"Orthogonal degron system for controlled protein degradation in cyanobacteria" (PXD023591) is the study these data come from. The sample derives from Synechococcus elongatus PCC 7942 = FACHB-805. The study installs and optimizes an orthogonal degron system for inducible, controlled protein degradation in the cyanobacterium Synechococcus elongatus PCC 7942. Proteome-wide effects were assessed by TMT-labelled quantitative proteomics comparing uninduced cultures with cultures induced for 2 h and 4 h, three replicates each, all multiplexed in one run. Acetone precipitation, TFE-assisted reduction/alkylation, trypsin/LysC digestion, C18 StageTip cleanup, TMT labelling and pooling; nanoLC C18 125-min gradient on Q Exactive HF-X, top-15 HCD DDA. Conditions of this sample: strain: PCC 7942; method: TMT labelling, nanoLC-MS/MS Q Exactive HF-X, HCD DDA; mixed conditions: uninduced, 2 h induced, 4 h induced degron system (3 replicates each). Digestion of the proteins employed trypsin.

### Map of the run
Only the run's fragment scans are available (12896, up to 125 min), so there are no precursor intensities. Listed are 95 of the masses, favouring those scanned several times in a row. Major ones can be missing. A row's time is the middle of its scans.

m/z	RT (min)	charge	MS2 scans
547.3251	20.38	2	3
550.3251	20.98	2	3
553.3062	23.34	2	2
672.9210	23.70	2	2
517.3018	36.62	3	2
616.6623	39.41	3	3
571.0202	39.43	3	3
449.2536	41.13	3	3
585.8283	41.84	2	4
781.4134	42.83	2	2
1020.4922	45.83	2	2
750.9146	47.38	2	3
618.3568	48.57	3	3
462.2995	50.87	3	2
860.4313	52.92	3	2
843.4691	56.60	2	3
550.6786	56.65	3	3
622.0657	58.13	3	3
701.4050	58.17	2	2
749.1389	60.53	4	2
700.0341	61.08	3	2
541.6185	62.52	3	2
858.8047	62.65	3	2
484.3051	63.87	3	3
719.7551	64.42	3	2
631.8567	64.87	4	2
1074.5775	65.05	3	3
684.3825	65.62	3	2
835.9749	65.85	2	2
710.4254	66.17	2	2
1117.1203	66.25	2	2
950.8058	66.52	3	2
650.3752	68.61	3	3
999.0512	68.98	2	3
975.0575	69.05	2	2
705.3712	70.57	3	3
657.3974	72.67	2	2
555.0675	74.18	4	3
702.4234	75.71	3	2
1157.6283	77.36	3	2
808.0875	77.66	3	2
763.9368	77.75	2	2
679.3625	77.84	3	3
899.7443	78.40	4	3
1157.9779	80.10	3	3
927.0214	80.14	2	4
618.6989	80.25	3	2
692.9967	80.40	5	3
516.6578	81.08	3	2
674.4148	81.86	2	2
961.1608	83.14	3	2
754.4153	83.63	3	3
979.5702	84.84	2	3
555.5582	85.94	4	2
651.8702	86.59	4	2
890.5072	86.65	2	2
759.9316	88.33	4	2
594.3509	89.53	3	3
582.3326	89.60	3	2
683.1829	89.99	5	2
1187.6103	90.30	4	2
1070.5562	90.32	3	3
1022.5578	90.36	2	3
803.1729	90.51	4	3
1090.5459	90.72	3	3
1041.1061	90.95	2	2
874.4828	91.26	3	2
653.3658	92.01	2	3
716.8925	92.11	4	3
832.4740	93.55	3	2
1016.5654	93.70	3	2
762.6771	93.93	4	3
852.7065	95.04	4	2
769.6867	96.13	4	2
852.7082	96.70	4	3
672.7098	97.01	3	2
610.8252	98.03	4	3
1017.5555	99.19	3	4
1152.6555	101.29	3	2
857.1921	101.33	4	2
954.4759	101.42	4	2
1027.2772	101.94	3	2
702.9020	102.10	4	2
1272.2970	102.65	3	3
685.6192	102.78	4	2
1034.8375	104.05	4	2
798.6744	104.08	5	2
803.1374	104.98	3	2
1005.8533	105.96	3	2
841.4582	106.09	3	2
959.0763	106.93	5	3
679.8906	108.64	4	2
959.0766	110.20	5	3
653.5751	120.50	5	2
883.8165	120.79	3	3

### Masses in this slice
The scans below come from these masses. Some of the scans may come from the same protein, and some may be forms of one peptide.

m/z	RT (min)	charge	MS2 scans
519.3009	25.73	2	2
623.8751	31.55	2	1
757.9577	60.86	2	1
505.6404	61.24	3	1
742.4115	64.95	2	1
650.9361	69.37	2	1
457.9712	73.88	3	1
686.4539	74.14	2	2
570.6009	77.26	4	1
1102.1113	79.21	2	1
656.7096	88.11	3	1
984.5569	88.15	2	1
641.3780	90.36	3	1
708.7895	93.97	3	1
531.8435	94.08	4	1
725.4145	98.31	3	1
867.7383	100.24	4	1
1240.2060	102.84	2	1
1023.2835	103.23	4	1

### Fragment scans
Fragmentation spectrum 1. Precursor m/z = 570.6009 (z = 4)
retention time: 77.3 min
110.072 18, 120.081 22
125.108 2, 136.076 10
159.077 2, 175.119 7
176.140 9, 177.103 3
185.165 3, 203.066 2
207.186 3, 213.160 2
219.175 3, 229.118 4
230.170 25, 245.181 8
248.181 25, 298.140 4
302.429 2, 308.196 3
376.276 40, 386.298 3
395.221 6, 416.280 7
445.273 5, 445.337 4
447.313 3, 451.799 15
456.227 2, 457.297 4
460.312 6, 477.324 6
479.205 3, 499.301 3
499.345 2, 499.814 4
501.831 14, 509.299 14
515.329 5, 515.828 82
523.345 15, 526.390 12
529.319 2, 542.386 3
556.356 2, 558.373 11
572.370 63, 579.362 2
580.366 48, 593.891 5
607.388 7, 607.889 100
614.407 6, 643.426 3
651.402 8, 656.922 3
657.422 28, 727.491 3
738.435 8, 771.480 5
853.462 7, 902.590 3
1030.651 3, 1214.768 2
Fragment matches: {"376.276": "y1 +K(tmt)", "523.345": "y2 +F", "580.366": "y3 +G", "651.402": "y4 +A", "738.435": "y5 +S", "853.462": "y6 +D", "416.280": "b3^2+ +(tmt)-K(tmt)ML", "902.590": "b4 +A", "451.799": "b4^2+", "1030.651": "b5 +Q", "515.828": "b5^2+", "572.370": "b6^2+ +L", "1214.768": "b7 +A", "607.889": "b7^2+", "657.422": "b8^2+ +V", "771.480": "b10^2+ +LD", "159.077": "int(SA)", "185.165": "int(VL-CO)", "203.066": "int(DS)", "213.160": "int(VL)", "229.118": "int(LD)", "120.081": "imm F", "230.170": "intact tag"}
Candidate sequences:
#1 (tmt)-K(tmt)MLAQLAVLDSAGFK(tmt) (prob. 99%)
From: Large ribosomal subunit protein bL20 (rplT, Q31NR2)

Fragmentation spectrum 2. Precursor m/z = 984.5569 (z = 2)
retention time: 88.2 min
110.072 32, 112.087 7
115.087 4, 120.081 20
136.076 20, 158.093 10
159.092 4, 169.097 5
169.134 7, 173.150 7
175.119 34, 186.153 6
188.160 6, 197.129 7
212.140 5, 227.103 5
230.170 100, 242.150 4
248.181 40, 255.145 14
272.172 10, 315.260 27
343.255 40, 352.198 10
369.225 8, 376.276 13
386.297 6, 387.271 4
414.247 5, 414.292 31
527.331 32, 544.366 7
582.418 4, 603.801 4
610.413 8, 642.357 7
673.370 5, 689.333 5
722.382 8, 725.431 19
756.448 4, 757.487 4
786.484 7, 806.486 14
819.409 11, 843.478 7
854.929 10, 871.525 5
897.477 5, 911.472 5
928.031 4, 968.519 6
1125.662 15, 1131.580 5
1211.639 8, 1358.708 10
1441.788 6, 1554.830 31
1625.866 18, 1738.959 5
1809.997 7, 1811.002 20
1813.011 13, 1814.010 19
Fragment matches: {"175.119": "y1 +R", "272.172": "y2 +P", "414.247": "y4 +AA", "527.331": "y5 +I", "642.357": "y6 +D", "1211.639": "y12", "1358.708": "y13 +F", "1554.830": "y15 +PV", "1625.866": "y16 +A", "343.255": "b1 +(tmt)-I", "414.292": "b2 +A", "610.413": "b4 +PV", "757.487": "b5 +F", "871.525": "b7 +GG", "1441.788": "b12", "158.093": "y1-NH3", "255.145": "y2-NH3", "315.260": "a1", "386.297": "a2", "582.418": "a4", "112.087": "imm R-NH3", "120.081": "imm F", "230.170": "intact tag"}
Candidate sequences:
#1 (tmt)-IAPVFGGVNLEDIAAPR (prob. 99%)
From: Malate dehydrogenase (Oxaloacetate decarboxylating) (Synpcc7942_1297, Q31NP2)

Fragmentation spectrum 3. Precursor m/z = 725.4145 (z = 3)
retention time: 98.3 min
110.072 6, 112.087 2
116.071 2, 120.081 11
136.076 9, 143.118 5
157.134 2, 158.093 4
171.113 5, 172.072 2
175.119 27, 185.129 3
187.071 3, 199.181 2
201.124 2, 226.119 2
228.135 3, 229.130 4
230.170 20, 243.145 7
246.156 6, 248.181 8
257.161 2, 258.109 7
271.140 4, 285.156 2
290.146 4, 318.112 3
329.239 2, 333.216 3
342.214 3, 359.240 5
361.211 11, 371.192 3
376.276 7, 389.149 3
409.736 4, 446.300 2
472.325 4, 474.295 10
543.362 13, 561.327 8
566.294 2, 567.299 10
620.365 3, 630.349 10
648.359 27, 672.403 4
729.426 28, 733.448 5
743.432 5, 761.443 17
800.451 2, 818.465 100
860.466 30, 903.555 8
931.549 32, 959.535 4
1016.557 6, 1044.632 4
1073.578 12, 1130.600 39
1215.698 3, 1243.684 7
Fragment matches: {"175.119": "y1 +R", "246.156": "y2 +A", "359.240": "y3 +L", "472.325": "y4 +L", "543.362": "y5 +A", "672.403": "y6 +E", "729.426": "y7 +G", "860.466": "y8 +M", "959.535": "y9 +V", "1016.557": "y10 +G", "1073.578": "y11 +G", "1130.600": "y12 +G", "1243.684": "y13 +I", "361.211": "b1 +(tmt)-M", "474.295": "b2 +I", "561.327": "b3 +S", "648.359": "b4 +S", "761.443": "b5 +L", "818.465": "b6 +G", "931.549": "b7 +I", "1044.632": "b8 +I", "1215.698": "b11 +GGG", "158.093": "y1-NH3", "229.130": "y2-NH3", "342.214": "y3-NH3", "630.349": "b4-H2O", "743.432": "b5-H2O", "800.451": "b6-H2O", "333.216": "a1", "446.300": "a2", "620.365": "a4", "733.448": "a5", "903.555": "a7", "143.118": "int(LG-CO)", "157.134": "int(AL-CO)", "171.113": "int(LG)", "172.072": "int(GGG)", "185.129": "int(AL)", "187.071": "int(GE)", "201.124": "int(IS)", "228.135": "int(IGG)", "258.109": "int(GEA)", "271.140": "int(GGGV)", "285.156": "int(IGGG)", "318.112": "int(MGE)", "371.192": "int(GEAL)", "389.149": "int(MGEA)", "112.087": "imm R-NH3", "230.170": "intact tag"}
Candidate sequences:
#1 (tmt)-MISSLGIIGGGVMGEALLAR (prob. 99%)
From: Pyrroline-5-carboxylate reductase (proC, Q31LI1)

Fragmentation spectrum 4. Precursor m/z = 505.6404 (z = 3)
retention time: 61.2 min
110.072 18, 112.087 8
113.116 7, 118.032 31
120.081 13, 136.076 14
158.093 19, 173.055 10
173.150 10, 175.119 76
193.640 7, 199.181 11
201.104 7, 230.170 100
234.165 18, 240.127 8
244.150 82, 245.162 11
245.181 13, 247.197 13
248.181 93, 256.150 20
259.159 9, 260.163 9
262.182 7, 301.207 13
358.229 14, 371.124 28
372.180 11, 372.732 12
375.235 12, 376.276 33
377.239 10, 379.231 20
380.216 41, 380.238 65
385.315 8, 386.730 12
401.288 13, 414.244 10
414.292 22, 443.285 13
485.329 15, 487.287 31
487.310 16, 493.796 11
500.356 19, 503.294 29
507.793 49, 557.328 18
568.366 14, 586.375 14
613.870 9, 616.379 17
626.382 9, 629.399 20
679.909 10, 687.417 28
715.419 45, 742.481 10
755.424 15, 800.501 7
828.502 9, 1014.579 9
Fragment matches: {"175.119": "y1 +R", "375.235": "y3 +TV", "503.294": "y4 +Q", "616.379": "y5 +I", "687.417": "y6 +A", "800.501": "y7 +L", "301.207": "b1 +(tmt)-A", "414.292": "b2 +I", "485.329": "b3 +A", "586.375": "b4 +T", "715.419": "b5 +E", "828.502": "b6 +L", "158.093": "y1-NH3", "568.366": "b4-H2O", "112.087": "imm R-NH3", "230.170": "intact tag"}
Candidate sequences:
#1 (tmt)-AIATELAIQTVR (prob. 99%)
From: Pyrroline-5-carboxylate reductase (proC, Q31LI1)

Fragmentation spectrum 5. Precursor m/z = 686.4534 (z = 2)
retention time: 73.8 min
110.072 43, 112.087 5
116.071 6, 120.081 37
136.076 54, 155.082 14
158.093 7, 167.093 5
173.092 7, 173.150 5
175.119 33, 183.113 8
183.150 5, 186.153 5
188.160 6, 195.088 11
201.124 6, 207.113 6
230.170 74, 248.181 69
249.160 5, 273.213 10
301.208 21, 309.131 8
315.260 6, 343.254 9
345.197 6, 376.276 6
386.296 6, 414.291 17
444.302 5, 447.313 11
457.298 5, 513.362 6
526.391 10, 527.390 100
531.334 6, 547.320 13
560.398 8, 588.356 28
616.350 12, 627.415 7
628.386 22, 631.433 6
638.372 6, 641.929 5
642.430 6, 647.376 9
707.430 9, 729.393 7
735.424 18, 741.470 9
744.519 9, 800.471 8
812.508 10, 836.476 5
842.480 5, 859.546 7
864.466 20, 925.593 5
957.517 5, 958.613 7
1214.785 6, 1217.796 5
Fragment matches: {"447.313": "y2 +K(tmt)A", "560.398": "y3 +L", "631.433": "y4 +A", "744.519": "y5 +L", "859.546": "y6 +D", "958.613": "y7 +V", "301.208": "b1 +(tmt)-A", "414.291": "b2 +I", "513.362": "b3 +V", "628.386": "b4 +D", "741.470": "b5 +L", "812.508": "b6 +A", "925.593": "b7 +L", "641.929": "b8^2+ +K(tmt)", "273.213": "a1", "386.296": "a2", "230.170": "intact tag", "642.430": "b8^2+ 13C"}
Candidate sequences:
#1 (tmt)-AIVDLALK(tmt)A (prob. 99%)
From: Large ribosomal subunit protein bL20 (rplT, Q31NR2)

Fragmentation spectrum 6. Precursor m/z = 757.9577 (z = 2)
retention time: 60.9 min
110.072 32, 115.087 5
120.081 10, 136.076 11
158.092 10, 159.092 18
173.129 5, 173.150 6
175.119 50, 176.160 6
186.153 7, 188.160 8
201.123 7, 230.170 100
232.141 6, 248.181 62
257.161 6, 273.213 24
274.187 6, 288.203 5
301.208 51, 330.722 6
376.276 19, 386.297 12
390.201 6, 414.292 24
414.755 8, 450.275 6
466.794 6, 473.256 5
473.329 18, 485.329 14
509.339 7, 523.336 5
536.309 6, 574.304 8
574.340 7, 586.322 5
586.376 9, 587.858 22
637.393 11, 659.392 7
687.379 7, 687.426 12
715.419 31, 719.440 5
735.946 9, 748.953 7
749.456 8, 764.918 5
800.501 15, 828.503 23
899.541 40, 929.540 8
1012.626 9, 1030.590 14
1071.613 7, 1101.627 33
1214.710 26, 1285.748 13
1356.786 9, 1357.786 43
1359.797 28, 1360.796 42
Same neutral mass as scan 4, in a different charge state and at about the same time. Recurring here: that scan's b1, b2, b3, b4, b5, b6, y1 and y7.
Fragment matches: {"175.119": "y1 +R", "274.187": "y2 +V", "800.501": "y7", "929.540": "y8 +E", "1030.590": "y9 +T", "1101.627": "y10 +A", "1214.710": "y11 +I", "301.208": "b1 +(tmt)-A", "414.292": "b2 +I", "485.329": "b3 +A", "586.376": "b4 +T", "715.419": "b5 +E", "828.503": "b6 +L", "899.541": "b7 +A", "1012.626": "b8 +I", "158.092": "y1-NH3", "257.161": "y2-NH3", "273.213": "a1", "386.297": "a2", "687.426": "a5", "748.953": "precursor-H2O^2+", "173.129": "int(TV-CO)", "201.123": "int(TV)", "230.170": "intact tag", "749.456": "precursor-H2O^2+ 13C"}
Candidate sequences:
#1 (tmt)-AIATELAIQTVR (prob. 99%)
From: Pyrroline-5-carboxylate reductase (proC, Q31LI1)

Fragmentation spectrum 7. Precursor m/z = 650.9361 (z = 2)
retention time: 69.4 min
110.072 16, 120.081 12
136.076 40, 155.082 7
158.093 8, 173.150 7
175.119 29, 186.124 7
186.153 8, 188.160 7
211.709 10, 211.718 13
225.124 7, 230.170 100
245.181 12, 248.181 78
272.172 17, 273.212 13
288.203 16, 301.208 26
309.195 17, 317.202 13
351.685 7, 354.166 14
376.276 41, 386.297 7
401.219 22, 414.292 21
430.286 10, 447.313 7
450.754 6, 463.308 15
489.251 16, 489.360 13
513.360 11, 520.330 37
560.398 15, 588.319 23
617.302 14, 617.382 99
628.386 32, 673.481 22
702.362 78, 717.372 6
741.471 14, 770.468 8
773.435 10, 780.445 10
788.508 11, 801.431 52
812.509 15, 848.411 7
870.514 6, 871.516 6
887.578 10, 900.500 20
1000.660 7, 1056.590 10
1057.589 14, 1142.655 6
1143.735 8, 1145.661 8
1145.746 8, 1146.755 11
Relative to scan 5, this peptide measures about 71.03 Da lighter. The peaks in common include that scan's b1, b2, b3, b4, b5 and b6. Moved by the same mass: that scan's y2 to 376.276 (y1 here), y3 to 489.360 (y2 here), y4 to 560.398 (y3 here), y5 to 673.481 (y4 here), y6 to 788.508 (y5 here).
Fragment matches: {"376.276": "y1 +K(tmt)", "489.360": "y2 +L", "560.398": "y3 +A", "673.481": "y4 +L", "788.508": "y5 +D", "887.578": "y6 +V", "1000.660": "y7 +I", "301.208": "b1 +(tmt)-A", "414.292": "b2 +I", "513.360": "b3 +V", "628.386": "b4 +D", "741.471": "b5 +L", "812.509": "b6 +A", "273.212": "a1", "386.297": "a2", "230.170": "intact tag"}
Candidate sequences:
#1 (tmt)-AIVDLALK(tmt) (prob. 99%)
From: Large ribosomal subunit protein bL20 (rplT, Q31NR2)
Likely also present: (tmt)-DSGVNVVVGLYPGSK(tmt), 3+, precursor 650.38. Ions: y2 463.308, b3 489.251, y3 520.330, b4 588.319, y4 617.382, b5 702.362, y5 780.445, b6 801.431, b7 900.500, b9 1056.590

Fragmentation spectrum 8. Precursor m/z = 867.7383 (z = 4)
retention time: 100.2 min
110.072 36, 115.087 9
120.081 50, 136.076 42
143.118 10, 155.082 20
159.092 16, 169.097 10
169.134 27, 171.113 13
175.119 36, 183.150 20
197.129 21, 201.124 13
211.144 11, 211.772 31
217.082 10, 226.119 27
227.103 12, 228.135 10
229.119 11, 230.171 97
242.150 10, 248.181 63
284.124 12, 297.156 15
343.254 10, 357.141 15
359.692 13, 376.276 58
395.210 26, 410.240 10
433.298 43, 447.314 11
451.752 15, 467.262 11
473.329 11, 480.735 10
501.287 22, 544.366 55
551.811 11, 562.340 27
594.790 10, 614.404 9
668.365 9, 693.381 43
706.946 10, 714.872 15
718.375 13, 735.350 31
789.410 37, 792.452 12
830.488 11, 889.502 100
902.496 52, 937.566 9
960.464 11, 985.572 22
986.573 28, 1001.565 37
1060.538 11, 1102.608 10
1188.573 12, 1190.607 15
Fragment matches: {"376.276": "y1 +K(tmt)", "433.298": "y2 +G", "562.340": "y3 +E", "693.381": "y4 +M", "792.452": "y5 +V", "889.502": "y6 +P", "718.375": "b4", "789.410": "b5 +A", "902.496": "b6 +I", "1001.565": "b7 +V", "1102.608": "b8 +T", "937.566": "b7-CH4SO", "226.119": "int(GPA)", "228.135": "int(GLG)", "242.150": "int(GAL)", "297.156": "int(PAGA)", "410.240": "int(PAGAL)", "230.171": "intact tag"}
Candidate sequences:
#1 (tmt)-QNM(ox)VAIVTDGTAVLGLGNLGPAGALPVMEGK(tmt) (prob. 90%)
From: Malate dehydrogenase (Oxaloacetate decarboxylating) (Synpcc7942_1297, Q31NP2)

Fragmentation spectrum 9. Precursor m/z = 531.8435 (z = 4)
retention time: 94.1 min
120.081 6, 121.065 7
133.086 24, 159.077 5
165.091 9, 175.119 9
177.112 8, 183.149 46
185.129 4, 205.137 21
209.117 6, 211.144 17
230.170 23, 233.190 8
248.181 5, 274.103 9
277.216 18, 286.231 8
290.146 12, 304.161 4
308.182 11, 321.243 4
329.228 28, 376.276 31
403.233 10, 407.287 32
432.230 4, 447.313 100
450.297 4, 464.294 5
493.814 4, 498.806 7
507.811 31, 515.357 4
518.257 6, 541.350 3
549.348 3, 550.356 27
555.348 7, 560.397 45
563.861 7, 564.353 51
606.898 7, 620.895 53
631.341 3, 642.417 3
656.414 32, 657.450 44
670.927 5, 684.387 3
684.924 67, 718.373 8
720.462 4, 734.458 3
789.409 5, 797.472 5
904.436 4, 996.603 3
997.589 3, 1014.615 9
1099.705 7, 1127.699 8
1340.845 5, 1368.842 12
Fragment matches: {"376.276": "y1 +K(tmt)", "447.313": "y2 +A", "560.397": "y3 +L", "657.450": "y4 +P", "329.228": "y4^2+", "432.230": "b2 +(tmt)-SD", "464.294": "b6^2+", "1014.615": "b7 +S", "507.811": "b7^2+", "1127.699": "b8 +I", "564.353": "b8^2+", "620.895": "b9^2+ +L", "656.414": "b10^2+ +A", "1368.842": "b11 +G", "684.924": "b11^2+", "734.458": "b12^2+ +V", "684.387": "b4-NH3", "797.472": "b5-NH3", "996.603": "b7-H2O", "997.589": "b7-NH3", "498.806": "b7-H2O^2+", "555.348": "b8-H2O^2+", "1099.705": "a8", "1340.845": "a11", "183.149": "int(PL-CO)", "185.129": "int(LA)", "211.144": "int(PL)", "230.170": "intact tag"}
Candidate sequences:
#1 (tmt)-SDRLILSILAGVPLAK(tmt) (prob. 99%)
From: Pyrroline-5-carboxylate reductase (proC, Q31LI1)

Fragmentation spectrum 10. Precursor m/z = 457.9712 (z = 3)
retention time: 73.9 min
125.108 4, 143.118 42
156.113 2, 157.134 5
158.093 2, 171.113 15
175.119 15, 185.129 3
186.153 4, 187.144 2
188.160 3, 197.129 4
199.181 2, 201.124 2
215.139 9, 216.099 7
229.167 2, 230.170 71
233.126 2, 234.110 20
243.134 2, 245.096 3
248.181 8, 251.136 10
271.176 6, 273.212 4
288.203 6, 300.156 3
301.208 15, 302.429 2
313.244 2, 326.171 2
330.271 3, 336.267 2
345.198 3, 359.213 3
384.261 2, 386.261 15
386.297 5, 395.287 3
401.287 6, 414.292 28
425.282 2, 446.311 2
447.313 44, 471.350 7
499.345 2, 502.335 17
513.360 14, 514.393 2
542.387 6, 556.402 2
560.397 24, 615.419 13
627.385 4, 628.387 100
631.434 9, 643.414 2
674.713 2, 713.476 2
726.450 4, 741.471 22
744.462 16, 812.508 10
Same neutral mass as scan 5, in a different charge state and at about the same time. Recurring here: scan 5's b2, b3, b4, b5, b6, y2, y3 and y4.
Fragment matches: {"447.313": "y2 +K(tmt)A", "560.397": "y3 +L", "631.434": "y4 +A", "301.208": "b1 +(tmt)-A", "414.292": "b2 +I", "513.360": "b3 +V", "628.387": "b4 +D", "741.471": "b5 +L", "812.508": "b6 +A", "542.387": "y3-H2O", "273.212": "a1", "386.297": "a2", "713.476": "a5", "157.134": "int(LA-CO)", "185.129": "int(LA)", "300.156": "int(DLA)", "471.350": "int(LK(tmt))", "230.170": "intact tag"}
Candidate sequences:
#1 (tmt)-AIVDLALK(tmt)A (prob. 99%)
From: Large ribosomal subunit protein bL20 (rplT, Q31NR2)

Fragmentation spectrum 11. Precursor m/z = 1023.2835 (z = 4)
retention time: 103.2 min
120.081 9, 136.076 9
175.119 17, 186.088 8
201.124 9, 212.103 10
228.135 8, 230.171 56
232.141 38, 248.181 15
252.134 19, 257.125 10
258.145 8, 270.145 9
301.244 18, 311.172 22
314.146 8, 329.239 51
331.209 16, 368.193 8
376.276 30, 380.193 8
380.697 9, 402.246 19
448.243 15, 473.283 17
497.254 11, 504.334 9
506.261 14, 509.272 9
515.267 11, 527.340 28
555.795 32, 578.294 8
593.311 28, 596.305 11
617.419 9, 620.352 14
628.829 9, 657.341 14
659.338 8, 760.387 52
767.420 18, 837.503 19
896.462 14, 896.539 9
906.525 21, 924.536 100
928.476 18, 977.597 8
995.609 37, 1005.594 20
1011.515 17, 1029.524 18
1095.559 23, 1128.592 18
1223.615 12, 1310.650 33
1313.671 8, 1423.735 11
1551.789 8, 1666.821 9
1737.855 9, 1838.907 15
Fragment matches: {"175.119": "y1 +R", "232.141": "y2 +G", "331.209": "y3 +V", "402.246": "y4 +A", "473.283": "y5 +A", "620.352": "y6 +F", "767.420": "y7 +F", "896.462": "y8 +E", "1095.559": "y10 +AQ", "1223.615": "y11 +Q", "1310.650": "y12 +S", "1423.735": "y13 +L", "1551.789": "y14 +Q", "1666.821": "y15 +D", "1737.855": "y16 +A", "1838.907": "y17 +T", "448.243": "b2 +(tmt)-AM(ox)", "659.338": "b4 +PN", "760.387": "b5 +T", "928.476": "b7 +PA", "1029.524": "b8 +T", "1128.592": "b9 +V", "1313.671": "b12 +GAG", "1011.515": "b8-H2O", "186.088": "int(GAG)", "228.135": "int(VGA)", "252.134": "int(TPA-H2O)", "257.125": "int(AGQ)", "258.145": "int(TVG)", "270.145": "int(TPA)", "314.146": "int(GQQ)", "120.081": "imm F", "230.171": "intact tag"}
Candidate sequences:
#1 (tmt)-AM(ox)PNTPATVGAGVTAIAAGQQVTADQLSQAQEFFAAVGR (prob. 99%)
From: Pyrroline-5-carboxylate reductase (proC, Q31LI1)

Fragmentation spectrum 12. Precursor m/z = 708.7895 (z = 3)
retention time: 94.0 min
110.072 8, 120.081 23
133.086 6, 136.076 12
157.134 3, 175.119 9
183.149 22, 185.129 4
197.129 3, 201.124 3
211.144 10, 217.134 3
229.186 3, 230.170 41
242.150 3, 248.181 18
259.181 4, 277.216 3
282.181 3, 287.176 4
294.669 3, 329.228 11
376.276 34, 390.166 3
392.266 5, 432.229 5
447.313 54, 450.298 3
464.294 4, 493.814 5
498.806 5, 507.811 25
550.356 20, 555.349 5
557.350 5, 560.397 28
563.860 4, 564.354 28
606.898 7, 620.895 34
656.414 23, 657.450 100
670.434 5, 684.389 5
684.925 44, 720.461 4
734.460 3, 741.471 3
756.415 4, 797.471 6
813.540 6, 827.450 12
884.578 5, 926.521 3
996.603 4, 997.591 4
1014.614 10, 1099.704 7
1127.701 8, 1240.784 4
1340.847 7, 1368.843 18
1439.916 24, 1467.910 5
The same neutral mass as scan 9, at another charge and at about the same time. Shared peaks include that scan's b11, b11^2+, b12^2+, y1, y2, y3, y4 and y4^2+.
Fragment matches: {"376.276": "y1 +K(tmt)", "447.313": "y2 +A", "560.397": "y3 +L", "657.450": "y4 +P", "329.228": "y4^2+", "813.540": "y6 +GV", "884.578": "y7 +A", "432.229": "b2 +(tmt)-SD", "294.669": "b3^2+ +R", "464.294": "b6^2+ +LIL", "1014.614": "b7 +S", "507.811": "b7^2+", "1127.701": "b8 +I", "564.354": "b8^2+", "1240.784": "b9 +L", "620.895": "b9^2+", "656.414": "b10^2+ +A", "1368.843": "b11 +G", "684.925": "b11^2+", "1467.910": "b12 +V", "734.460": "b12^2+", "684.389": "b4-NH3", "797.471": "b5-NH3", "996.603": "b7-H2O", "997.591": "b7-NH3", "498.806": "b7-H2O^2+", "555.349": "b8-H2O^2+", "1099.704": "a8", "1340.847": "a11", "1439.916": "a12", "157.134": "int(LA-CO)", "183.149": "int(PL-CO)", "185.129": "int(LA)", "197.129": "int(VP)", "201.124": "int(LS)", "211.144": "int(PL)", "242.150": "int(LAG)", "282.181": "int(PLA)", "230.170": "intact tag"}
Candidate sequences:
#1 (tmt)-SDRLILSILAGVPLAK(tmt) (prob. 99%)
From: Pyrroline-5-carboxylate reductase (proC, Q31LI1)

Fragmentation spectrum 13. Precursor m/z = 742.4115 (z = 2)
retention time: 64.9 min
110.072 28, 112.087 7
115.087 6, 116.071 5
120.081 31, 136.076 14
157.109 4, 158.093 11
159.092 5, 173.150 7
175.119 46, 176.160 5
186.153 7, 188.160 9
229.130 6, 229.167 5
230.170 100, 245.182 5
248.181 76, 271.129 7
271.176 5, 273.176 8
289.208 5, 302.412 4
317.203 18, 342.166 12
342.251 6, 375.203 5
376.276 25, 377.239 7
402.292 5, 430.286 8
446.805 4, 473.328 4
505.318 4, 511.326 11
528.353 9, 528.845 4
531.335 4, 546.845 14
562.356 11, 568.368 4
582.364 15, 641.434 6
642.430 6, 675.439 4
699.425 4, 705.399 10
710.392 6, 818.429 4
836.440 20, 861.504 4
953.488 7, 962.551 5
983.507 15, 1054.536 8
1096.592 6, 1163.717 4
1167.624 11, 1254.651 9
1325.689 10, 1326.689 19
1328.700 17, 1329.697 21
Fragment matches: {"175.119": "y1 +R", "953.488": "y9", "1054.536": "y10 +T", "317.203": "b1 +(tmt)-S", "430.286": "b2 +L", "531.335": "b3 +T", "705.399": "b5 +SS", "836.440": "b6 +M", "983.507": "b7 +F", "1096.592": "b8 +L", "1167.624": "b9 +A", "157.109": "y1-H2O", "158.093": "y1-NH3", "229.130": "y2-NH3", "818.429": "b6-H2O", "289.208": "a1", "402.292": "a2", "112.087": "imm R-NH3", "120.081": "imm F", "230.170": "intact tag"}
Candidate sequences:
#1 (tmt)-SLTSSMFLAAAR (prob. 99%)
From: Malate dehydrogenase (Oxaloacetate decarboxylating) (Synpcc7942_1297, Q31NP2)

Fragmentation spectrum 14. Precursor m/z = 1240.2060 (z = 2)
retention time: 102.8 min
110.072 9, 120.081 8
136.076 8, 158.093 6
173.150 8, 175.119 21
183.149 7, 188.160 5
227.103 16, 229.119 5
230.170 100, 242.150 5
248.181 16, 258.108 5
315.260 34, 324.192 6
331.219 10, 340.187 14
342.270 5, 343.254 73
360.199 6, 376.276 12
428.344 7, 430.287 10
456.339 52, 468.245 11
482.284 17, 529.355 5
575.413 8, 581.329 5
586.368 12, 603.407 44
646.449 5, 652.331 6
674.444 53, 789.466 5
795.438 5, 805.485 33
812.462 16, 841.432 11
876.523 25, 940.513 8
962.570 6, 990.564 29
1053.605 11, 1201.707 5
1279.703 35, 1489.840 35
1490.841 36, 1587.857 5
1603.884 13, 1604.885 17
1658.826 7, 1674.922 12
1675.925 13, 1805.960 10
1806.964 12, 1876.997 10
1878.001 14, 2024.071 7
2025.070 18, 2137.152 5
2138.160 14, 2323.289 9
Fragment matches: {"175.119": "y1 +R", "360.199": "y3 +QG", "586.368": "y5 +LI", "812.462": "y7 +PE", "940.513": "y8 +Q", "1053.605": "y9 +I", "1279.703": "y11 +PE", "1489.840": "y13 +PI", "1603.884": "y14 +N", "1674.922": "y15 +A", "1805.960": "y16 +M", "1876.997": "y17 +A", "2024.071": "y18 +F", "2137.152": "y19 +I", "343.254": "b1 +(tmt)-I", "456.339": "b2 +I", "603.407": "b3 +F", "674.444": "b4 +A", "805.485": "b5 +M", "876.523": "b6 +A", "990.564": "b7 +N", "158.093": "y1-NH3", "795.438": "y7-NH3", "315.260": "a1", "428.344": "a2", "575.413": "a3", "646.449": "a4", "962.570": "a7", "227.103": "int(PE)", "242.150": "int(IQ)", "340.187": "int(IPE)", "468.245": "int(PEIQ)", "581.329": "int(PELIQ)", "120.081": "imm F", "230.170": "intact tag", "1490.841": "y13 13C", "1604.885": "y14 13C", "1675.925": "y15 13C", "1806.964": "y16 13C", "1878.001": "y17 13C"}
Candidate sequences:
#1 (tmt)-IIFAMANPIPEIQPELIQGR (prob. 99%)
From: Malate dehydrogenase (Oxaloacetate decarboxylating) (Synpcc7942_1297, Q31NP2)

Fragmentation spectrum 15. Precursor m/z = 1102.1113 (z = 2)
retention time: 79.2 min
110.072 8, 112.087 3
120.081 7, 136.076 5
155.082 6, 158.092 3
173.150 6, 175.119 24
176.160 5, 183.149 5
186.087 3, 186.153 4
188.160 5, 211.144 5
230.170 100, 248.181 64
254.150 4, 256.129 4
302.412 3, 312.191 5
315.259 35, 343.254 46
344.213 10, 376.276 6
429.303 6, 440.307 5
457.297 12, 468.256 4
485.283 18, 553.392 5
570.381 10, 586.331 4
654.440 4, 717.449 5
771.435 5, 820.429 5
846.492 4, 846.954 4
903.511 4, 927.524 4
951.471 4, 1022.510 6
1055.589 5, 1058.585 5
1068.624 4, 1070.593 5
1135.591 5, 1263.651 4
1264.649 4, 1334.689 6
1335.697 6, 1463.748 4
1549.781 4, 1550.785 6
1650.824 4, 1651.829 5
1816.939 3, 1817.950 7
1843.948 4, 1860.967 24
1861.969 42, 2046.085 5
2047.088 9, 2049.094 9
Fragment matches: {"175.119": "y1 +R", "485.283": "y5", "586.331": "y6 +T", "820.429": "y8 +AY", "951.471": "y9 +M", "1022.510": "y10 +A", "1135.591": "y11 +L", "1263.651": "y12 +Q", "1334.689": "y13 +A", "1549.781": "y15 +SQ", "1650.824": "y16 +T", "1860.967": "y18 +PL", "343.254": "b1 +(tmt)-L", "440.307": "b2 +P", "553.392": "b3 +L", "654.440": "b4 +T", "1068.624": "b8", "158.092": "y1-NH3", "468.256": "y5-NH3", "1843.948": "y18-NH3", "315.259": "a1", "254.150": "int(PGV)", "256.129": "int(TPG)", "312.191": "int(PLT)", "112.087": "imm R-NH3", "136.076": "imm Y", "230.170": "intact tag", "1264.649": "y12 13C", "1335.697": "y13 13C", "1550.785": "y15 13C", "1651.829": "y16 13C", "1861.969": "y18 13C"}
Candidate sequences:
#1 (tmt)-LPLTSQAQLAMAYTPGVGR (prob. 99%)
From: Malate dehydrogenase (Oxaloacetate decarboxylating) (Synpcc7942_1297, Q31NP2)

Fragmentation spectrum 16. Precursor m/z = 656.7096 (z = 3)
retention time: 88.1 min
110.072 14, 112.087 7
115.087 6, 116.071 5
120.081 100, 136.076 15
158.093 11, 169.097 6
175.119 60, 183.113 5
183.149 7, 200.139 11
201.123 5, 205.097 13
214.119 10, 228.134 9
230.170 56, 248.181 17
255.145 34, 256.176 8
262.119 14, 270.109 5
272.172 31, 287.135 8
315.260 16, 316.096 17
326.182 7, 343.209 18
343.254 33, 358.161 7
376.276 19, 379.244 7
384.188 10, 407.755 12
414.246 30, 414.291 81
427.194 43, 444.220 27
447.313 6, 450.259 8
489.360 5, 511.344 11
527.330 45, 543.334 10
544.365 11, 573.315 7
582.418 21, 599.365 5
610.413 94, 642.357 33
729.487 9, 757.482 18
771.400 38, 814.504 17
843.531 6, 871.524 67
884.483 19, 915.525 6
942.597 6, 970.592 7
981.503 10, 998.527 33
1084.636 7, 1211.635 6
Same neutral mass as scan 2, in a different charge state and at about the same time. Shared peaks include that scan's b5, b7, y1, y2, y4, y5, y6 and y12.
Fragment matches: {"175.119": "y1 +R", "272.172": "y2 +P", "343.209": "y3 +A", "414.246": "y4 +A", "527.330": "y5 +I", "642.357": "y6 +D", "771.400": "y7 +E", "884.483": "y8 +L", "998.527": "y9 +N", "1211.635": "y12 +GGV", "343.254": "b1 +(tmt)-I", "414.291": "b2 +A", "511.344": "b3 +P", "610.413": "b4 +V", "757.482": "b5 +F", "814.504": "b6 +G", "871.524": "b7 +G", "970.592": "b8 +V", "1084.636": "b9 +N", "158.093": "y1-NH3", "255.145": "y2-NH3", "326.182": "y3-NH3", "981.503": "y9-NH3", "315.260": "a1", "582.418": "a4", "729.487": "a5", "843.531": "a7", "942.597": "a8", "169.097": "int(AP)", "200.139": "int(NL-CO)", "205.097": "int(FG)", "214.119": "int(VN)", "228.134": "int(NL)", "262.119": "int(FGG)", "358.161": "int(LED)", "112.087": "imm R-NH3", "120.081": "imm F", "230.170": "intact tag"}
Candidate sequences:
#1 (tmt)-IAPVFGGVNLEDIAAPR (prob. 99%)
From: Malate dehydrogenase (Oxaloacetate decarboxylating) (Synpcc7942_1297, Q31NP2)

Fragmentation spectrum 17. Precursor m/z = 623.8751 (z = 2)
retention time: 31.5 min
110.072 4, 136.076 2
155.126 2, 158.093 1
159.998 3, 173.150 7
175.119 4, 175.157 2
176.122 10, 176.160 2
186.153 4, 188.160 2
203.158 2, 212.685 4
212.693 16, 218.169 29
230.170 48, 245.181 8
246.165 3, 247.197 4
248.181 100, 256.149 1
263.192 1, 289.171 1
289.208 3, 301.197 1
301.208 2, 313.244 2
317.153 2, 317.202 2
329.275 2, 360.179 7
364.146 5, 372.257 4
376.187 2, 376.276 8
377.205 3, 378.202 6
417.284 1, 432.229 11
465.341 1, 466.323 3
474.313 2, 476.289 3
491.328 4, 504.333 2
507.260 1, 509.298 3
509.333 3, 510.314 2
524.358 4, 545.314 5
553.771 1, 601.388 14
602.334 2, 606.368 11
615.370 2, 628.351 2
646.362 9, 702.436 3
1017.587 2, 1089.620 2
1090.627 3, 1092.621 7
Fragment matches: {"376.276": "y1 +K(tmt)", "504.333": "y2 +Q", "601.388": "y3 +P", "702.436": "y4 +T", "317.202": "b1 +(tmt)-S", "432.229": "b2 +D", "545.314": "b3 +L", "646.362": "b4 +T", "628.351": "b4-H2O", "289.208": "a1", "230.170": "intact tag"}
Candidate sequences:
#1 (tmt)-SDLTPQK(tmt) (prob. 90%)
From: Malate dehydrogenase (Oxaloacetate decarboxylating) (Synpcc7942_1297, Q31NP2)

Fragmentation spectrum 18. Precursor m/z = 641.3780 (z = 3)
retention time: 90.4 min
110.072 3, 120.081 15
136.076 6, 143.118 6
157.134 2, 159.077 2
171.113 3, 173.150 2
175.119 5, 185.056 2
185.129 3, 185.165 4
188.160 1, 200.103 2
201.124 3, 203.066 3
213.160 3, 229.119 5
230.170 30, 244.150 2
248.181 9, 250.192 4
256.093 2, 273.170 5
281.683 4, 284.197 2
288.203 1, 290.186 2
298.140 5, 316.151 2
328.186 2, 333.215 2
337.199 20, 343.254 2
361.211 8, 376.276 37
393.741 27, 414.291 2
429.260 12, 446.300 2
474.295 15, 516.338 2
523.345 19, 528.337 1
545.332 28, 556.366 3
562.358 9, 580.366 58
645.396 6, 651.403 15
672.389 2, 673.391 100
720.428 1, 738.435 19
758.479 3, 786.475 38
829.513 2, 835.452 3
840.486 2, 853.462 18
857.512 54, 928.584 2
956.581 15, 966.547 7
Against scan 1, this peptide measures about 357.26 Da lighter. Shared peaks include scan 1's y1, y2, y3, y4, y5 and y6. Shifted by that mass: scan 1's b4 to 545.332 (b3 here), b5 to 673.391 (b4 here), b7 to 857.512 (b6 here).
Fragment matches: {"376.276": "y1 +K(tmt)", "523.345": "y2 +F", "580.366": "y3 +G", "651.403": "y4 +A", "738.435": "y5 +S", "853.462": "y6 +D", "966.547": "y7 +L", "361.211": "b1 +(tmt)-M", "474.295": "b2 +L", "545.332": "b3 +A", "673.391": "b4 +Q", "786.475": "b5 +L", "857.512": "b6 +A", "956.581": "b7 +V", "562.358": "y3-H2O", "720.428": "y5-H2O", "835.452": "y6-H2O", "840.486": "b6-NH3", "333.215": "a1", "446.300": "a2", "645.396": "a4", "758.479": "a5", "829.513": "a6", "928.584": "a7", "143.118": "int(AV-CO)", "157.134": "int(LA-CO)", "159.077": "int(SA)", "171.113": "int(AV)", "185.056": "int(DS-H2O)", "185.129": "int(LA)", "185.165": "int(VL-CO)", "200.103": "int(AQ)", "201.124": "int(LD-CO)", "203.066": "int(DS)", "213.160": "int(VL)", "229.119": "int(LD)", "284.197": "int(LAV)", "298.140": "int(LDS-H2O)", "316.151": "int(LDS)", "328.186": "int(VLD)", "120.081": "imm F", "230.170": "intact tag"}
Candidate sequences:
#1 (tmt)-MLAQLAVLDSAGFK(tmt) (prob. 99%)
From: Large ribosomal subunit protein bL20 (rplT, Q31NR2)

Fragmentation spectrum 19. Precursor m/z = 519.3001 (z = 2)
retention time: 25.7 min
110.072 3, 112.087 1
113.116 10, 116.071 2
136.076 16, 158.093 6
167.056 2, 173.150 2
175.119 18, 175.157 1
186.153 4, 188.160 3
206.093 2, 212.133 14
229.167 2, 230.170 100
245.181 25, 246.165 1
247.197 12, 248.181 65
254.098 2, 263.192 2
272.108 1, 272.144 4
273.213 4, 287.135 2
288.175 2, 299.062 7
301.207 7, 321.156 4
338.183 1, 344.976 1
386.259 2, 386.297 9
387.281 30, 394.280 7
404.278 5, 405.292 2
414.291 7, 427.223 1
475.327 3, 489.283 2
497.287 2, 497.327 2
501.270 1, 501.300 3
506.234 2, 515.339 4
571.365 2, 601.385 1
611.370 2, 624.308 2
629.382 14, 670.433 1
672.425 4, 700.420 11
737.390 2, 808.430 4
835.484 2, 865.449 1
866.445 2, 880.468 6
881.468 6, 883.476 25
Fragment matches: {"175.119": "y1 +R", "338.183": "y2 +Y", "624.308": "y5 +TNA", "737.390": "y6 +L", "301.207": "b1 +(tmt)-A", "414.291": "b2 +L", "515.339": "b3 +T", "629.382": "b4 +N", "700.420": "b5 +A", "158.093": "y1-NH3", "321.156": "y2-NH3", "506.234": "y4-NH3", "497.327": "b3-H2O", "611.370": "b4-H2O", "273.213": "a1", "386.297": "a2", "601.385": "a4", "672.425": "a5", "287.135": "int(TNA)", "112.087": "imm R-NH3", "136.076": "imm Y", "230.170": "intact tag"}
Candidate sequences:
#1 (tmt)-ALTNAYR (prob. 99%)
From: Large ribosomal subunit protein bL20 (rplT, Q31NR2)

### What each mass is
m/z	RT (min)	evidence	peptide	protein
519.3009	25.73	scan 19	(tmt)-ALTNAYR	rplT
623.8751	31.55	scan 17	(tmt)-SDLTPQK(tmt)	Malate dehydrogenase (Oxaloacetate decarboxylating) (Q31NP2)
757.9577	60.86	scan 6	(tmt)-AIATELAIQTVR	proC
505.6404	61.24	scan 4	(tmt)-AIATELAIQTVR	proC
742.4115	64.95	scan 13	(tmt)-SLTSSMFLAAAR	Malate dehydrogenase (Oxaloacetate decarboxylating) (Q31NP2)
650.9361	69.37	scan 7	(tmt)-AIVDLALK(tmt)	rplT
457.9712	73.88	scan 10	(tmt)-AIVDLALK(tmt)A	rplT
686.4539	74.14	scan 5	(tmt)-AIVDLALK(tmt)A	rplT
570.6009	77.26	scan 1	(tmt)-K(tmt)MLAQLAVLDSAGFK(tmt)	rplT
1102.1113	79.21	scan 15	(tmt)-LPLTSQAQLAMAYTPGVGR	Malate dehydrogenase (Oxaloacetate decarboxylating) (Q31NP2)
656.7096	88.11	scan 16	(tmt)-IAPVFGGVNLEDIAAPR	Malate dehydrogenase (Oxaloacetate decarboxylating) (Q31NP2)
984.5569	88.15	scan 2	(tmt)-IAPVFGGVNLEDIAAPR	Malate dehydrogenase (Oxaloacetate decarboxylating) (Q31NP2)
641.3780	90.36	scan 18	(tmt)-MLAQLAVLDSAGFK(tmt)	rplT
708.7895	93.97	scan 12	(tmt)-SDRLILSILAGVPLAK(tmt)	proC
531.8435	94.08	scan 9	(tmt)-SDRLILSILAGVPLAK(tmt)	proC
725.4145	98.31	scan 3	(tmt)-MISSLGIIGGGVMGEALLAR	proC
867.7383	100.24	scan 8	(tmt)-QNM(ox)VAIVTDGTAVLGLGNLGPAGALPVMEGK(tmt)	Malate dehydrogenase (Oxaloacetate decarboxylating) (Q31NP2)
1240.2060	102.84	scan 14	(tmt)-IIFAMANPIPEIQPELIQGR	Malate dehydrogenase (Oxaloacetate decarboxylating) (Q31NP2)
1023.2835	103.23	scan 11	(tmt)-AM(ox)PNTPATVGAGVTAIAAGQQVTADQLSQAQEFFAAVGR	proC

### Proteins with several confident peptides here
- Scans 1, 5, 7, 10, 18 and 19: 5 peptides of Large ribosomal subunit protein bL20 (rplT, Q31NR2). These scans cover residues 42-48 and 93-116 of its 116 residues.
- Scans 2, 8, 13, 14, 15, 16 and 17: 6 peptides of Malate dehydrogenase (Oxaloacetate decarboxylating) (Synpcc7942_1297, Q31NP2). These scans cover residues 104-122, 141-171, 203-219, 305-311, 354-373 and 408-419 of its 469 residues.
- Scans 3, 4, 6, 9, 11 and 12: 4 peptides of Pyrroline-5-carboxylate reductase (proC, Q31LI1). These scans cover residues 1-20, 87-102, 115-153 and 195-206 of its 264 residues.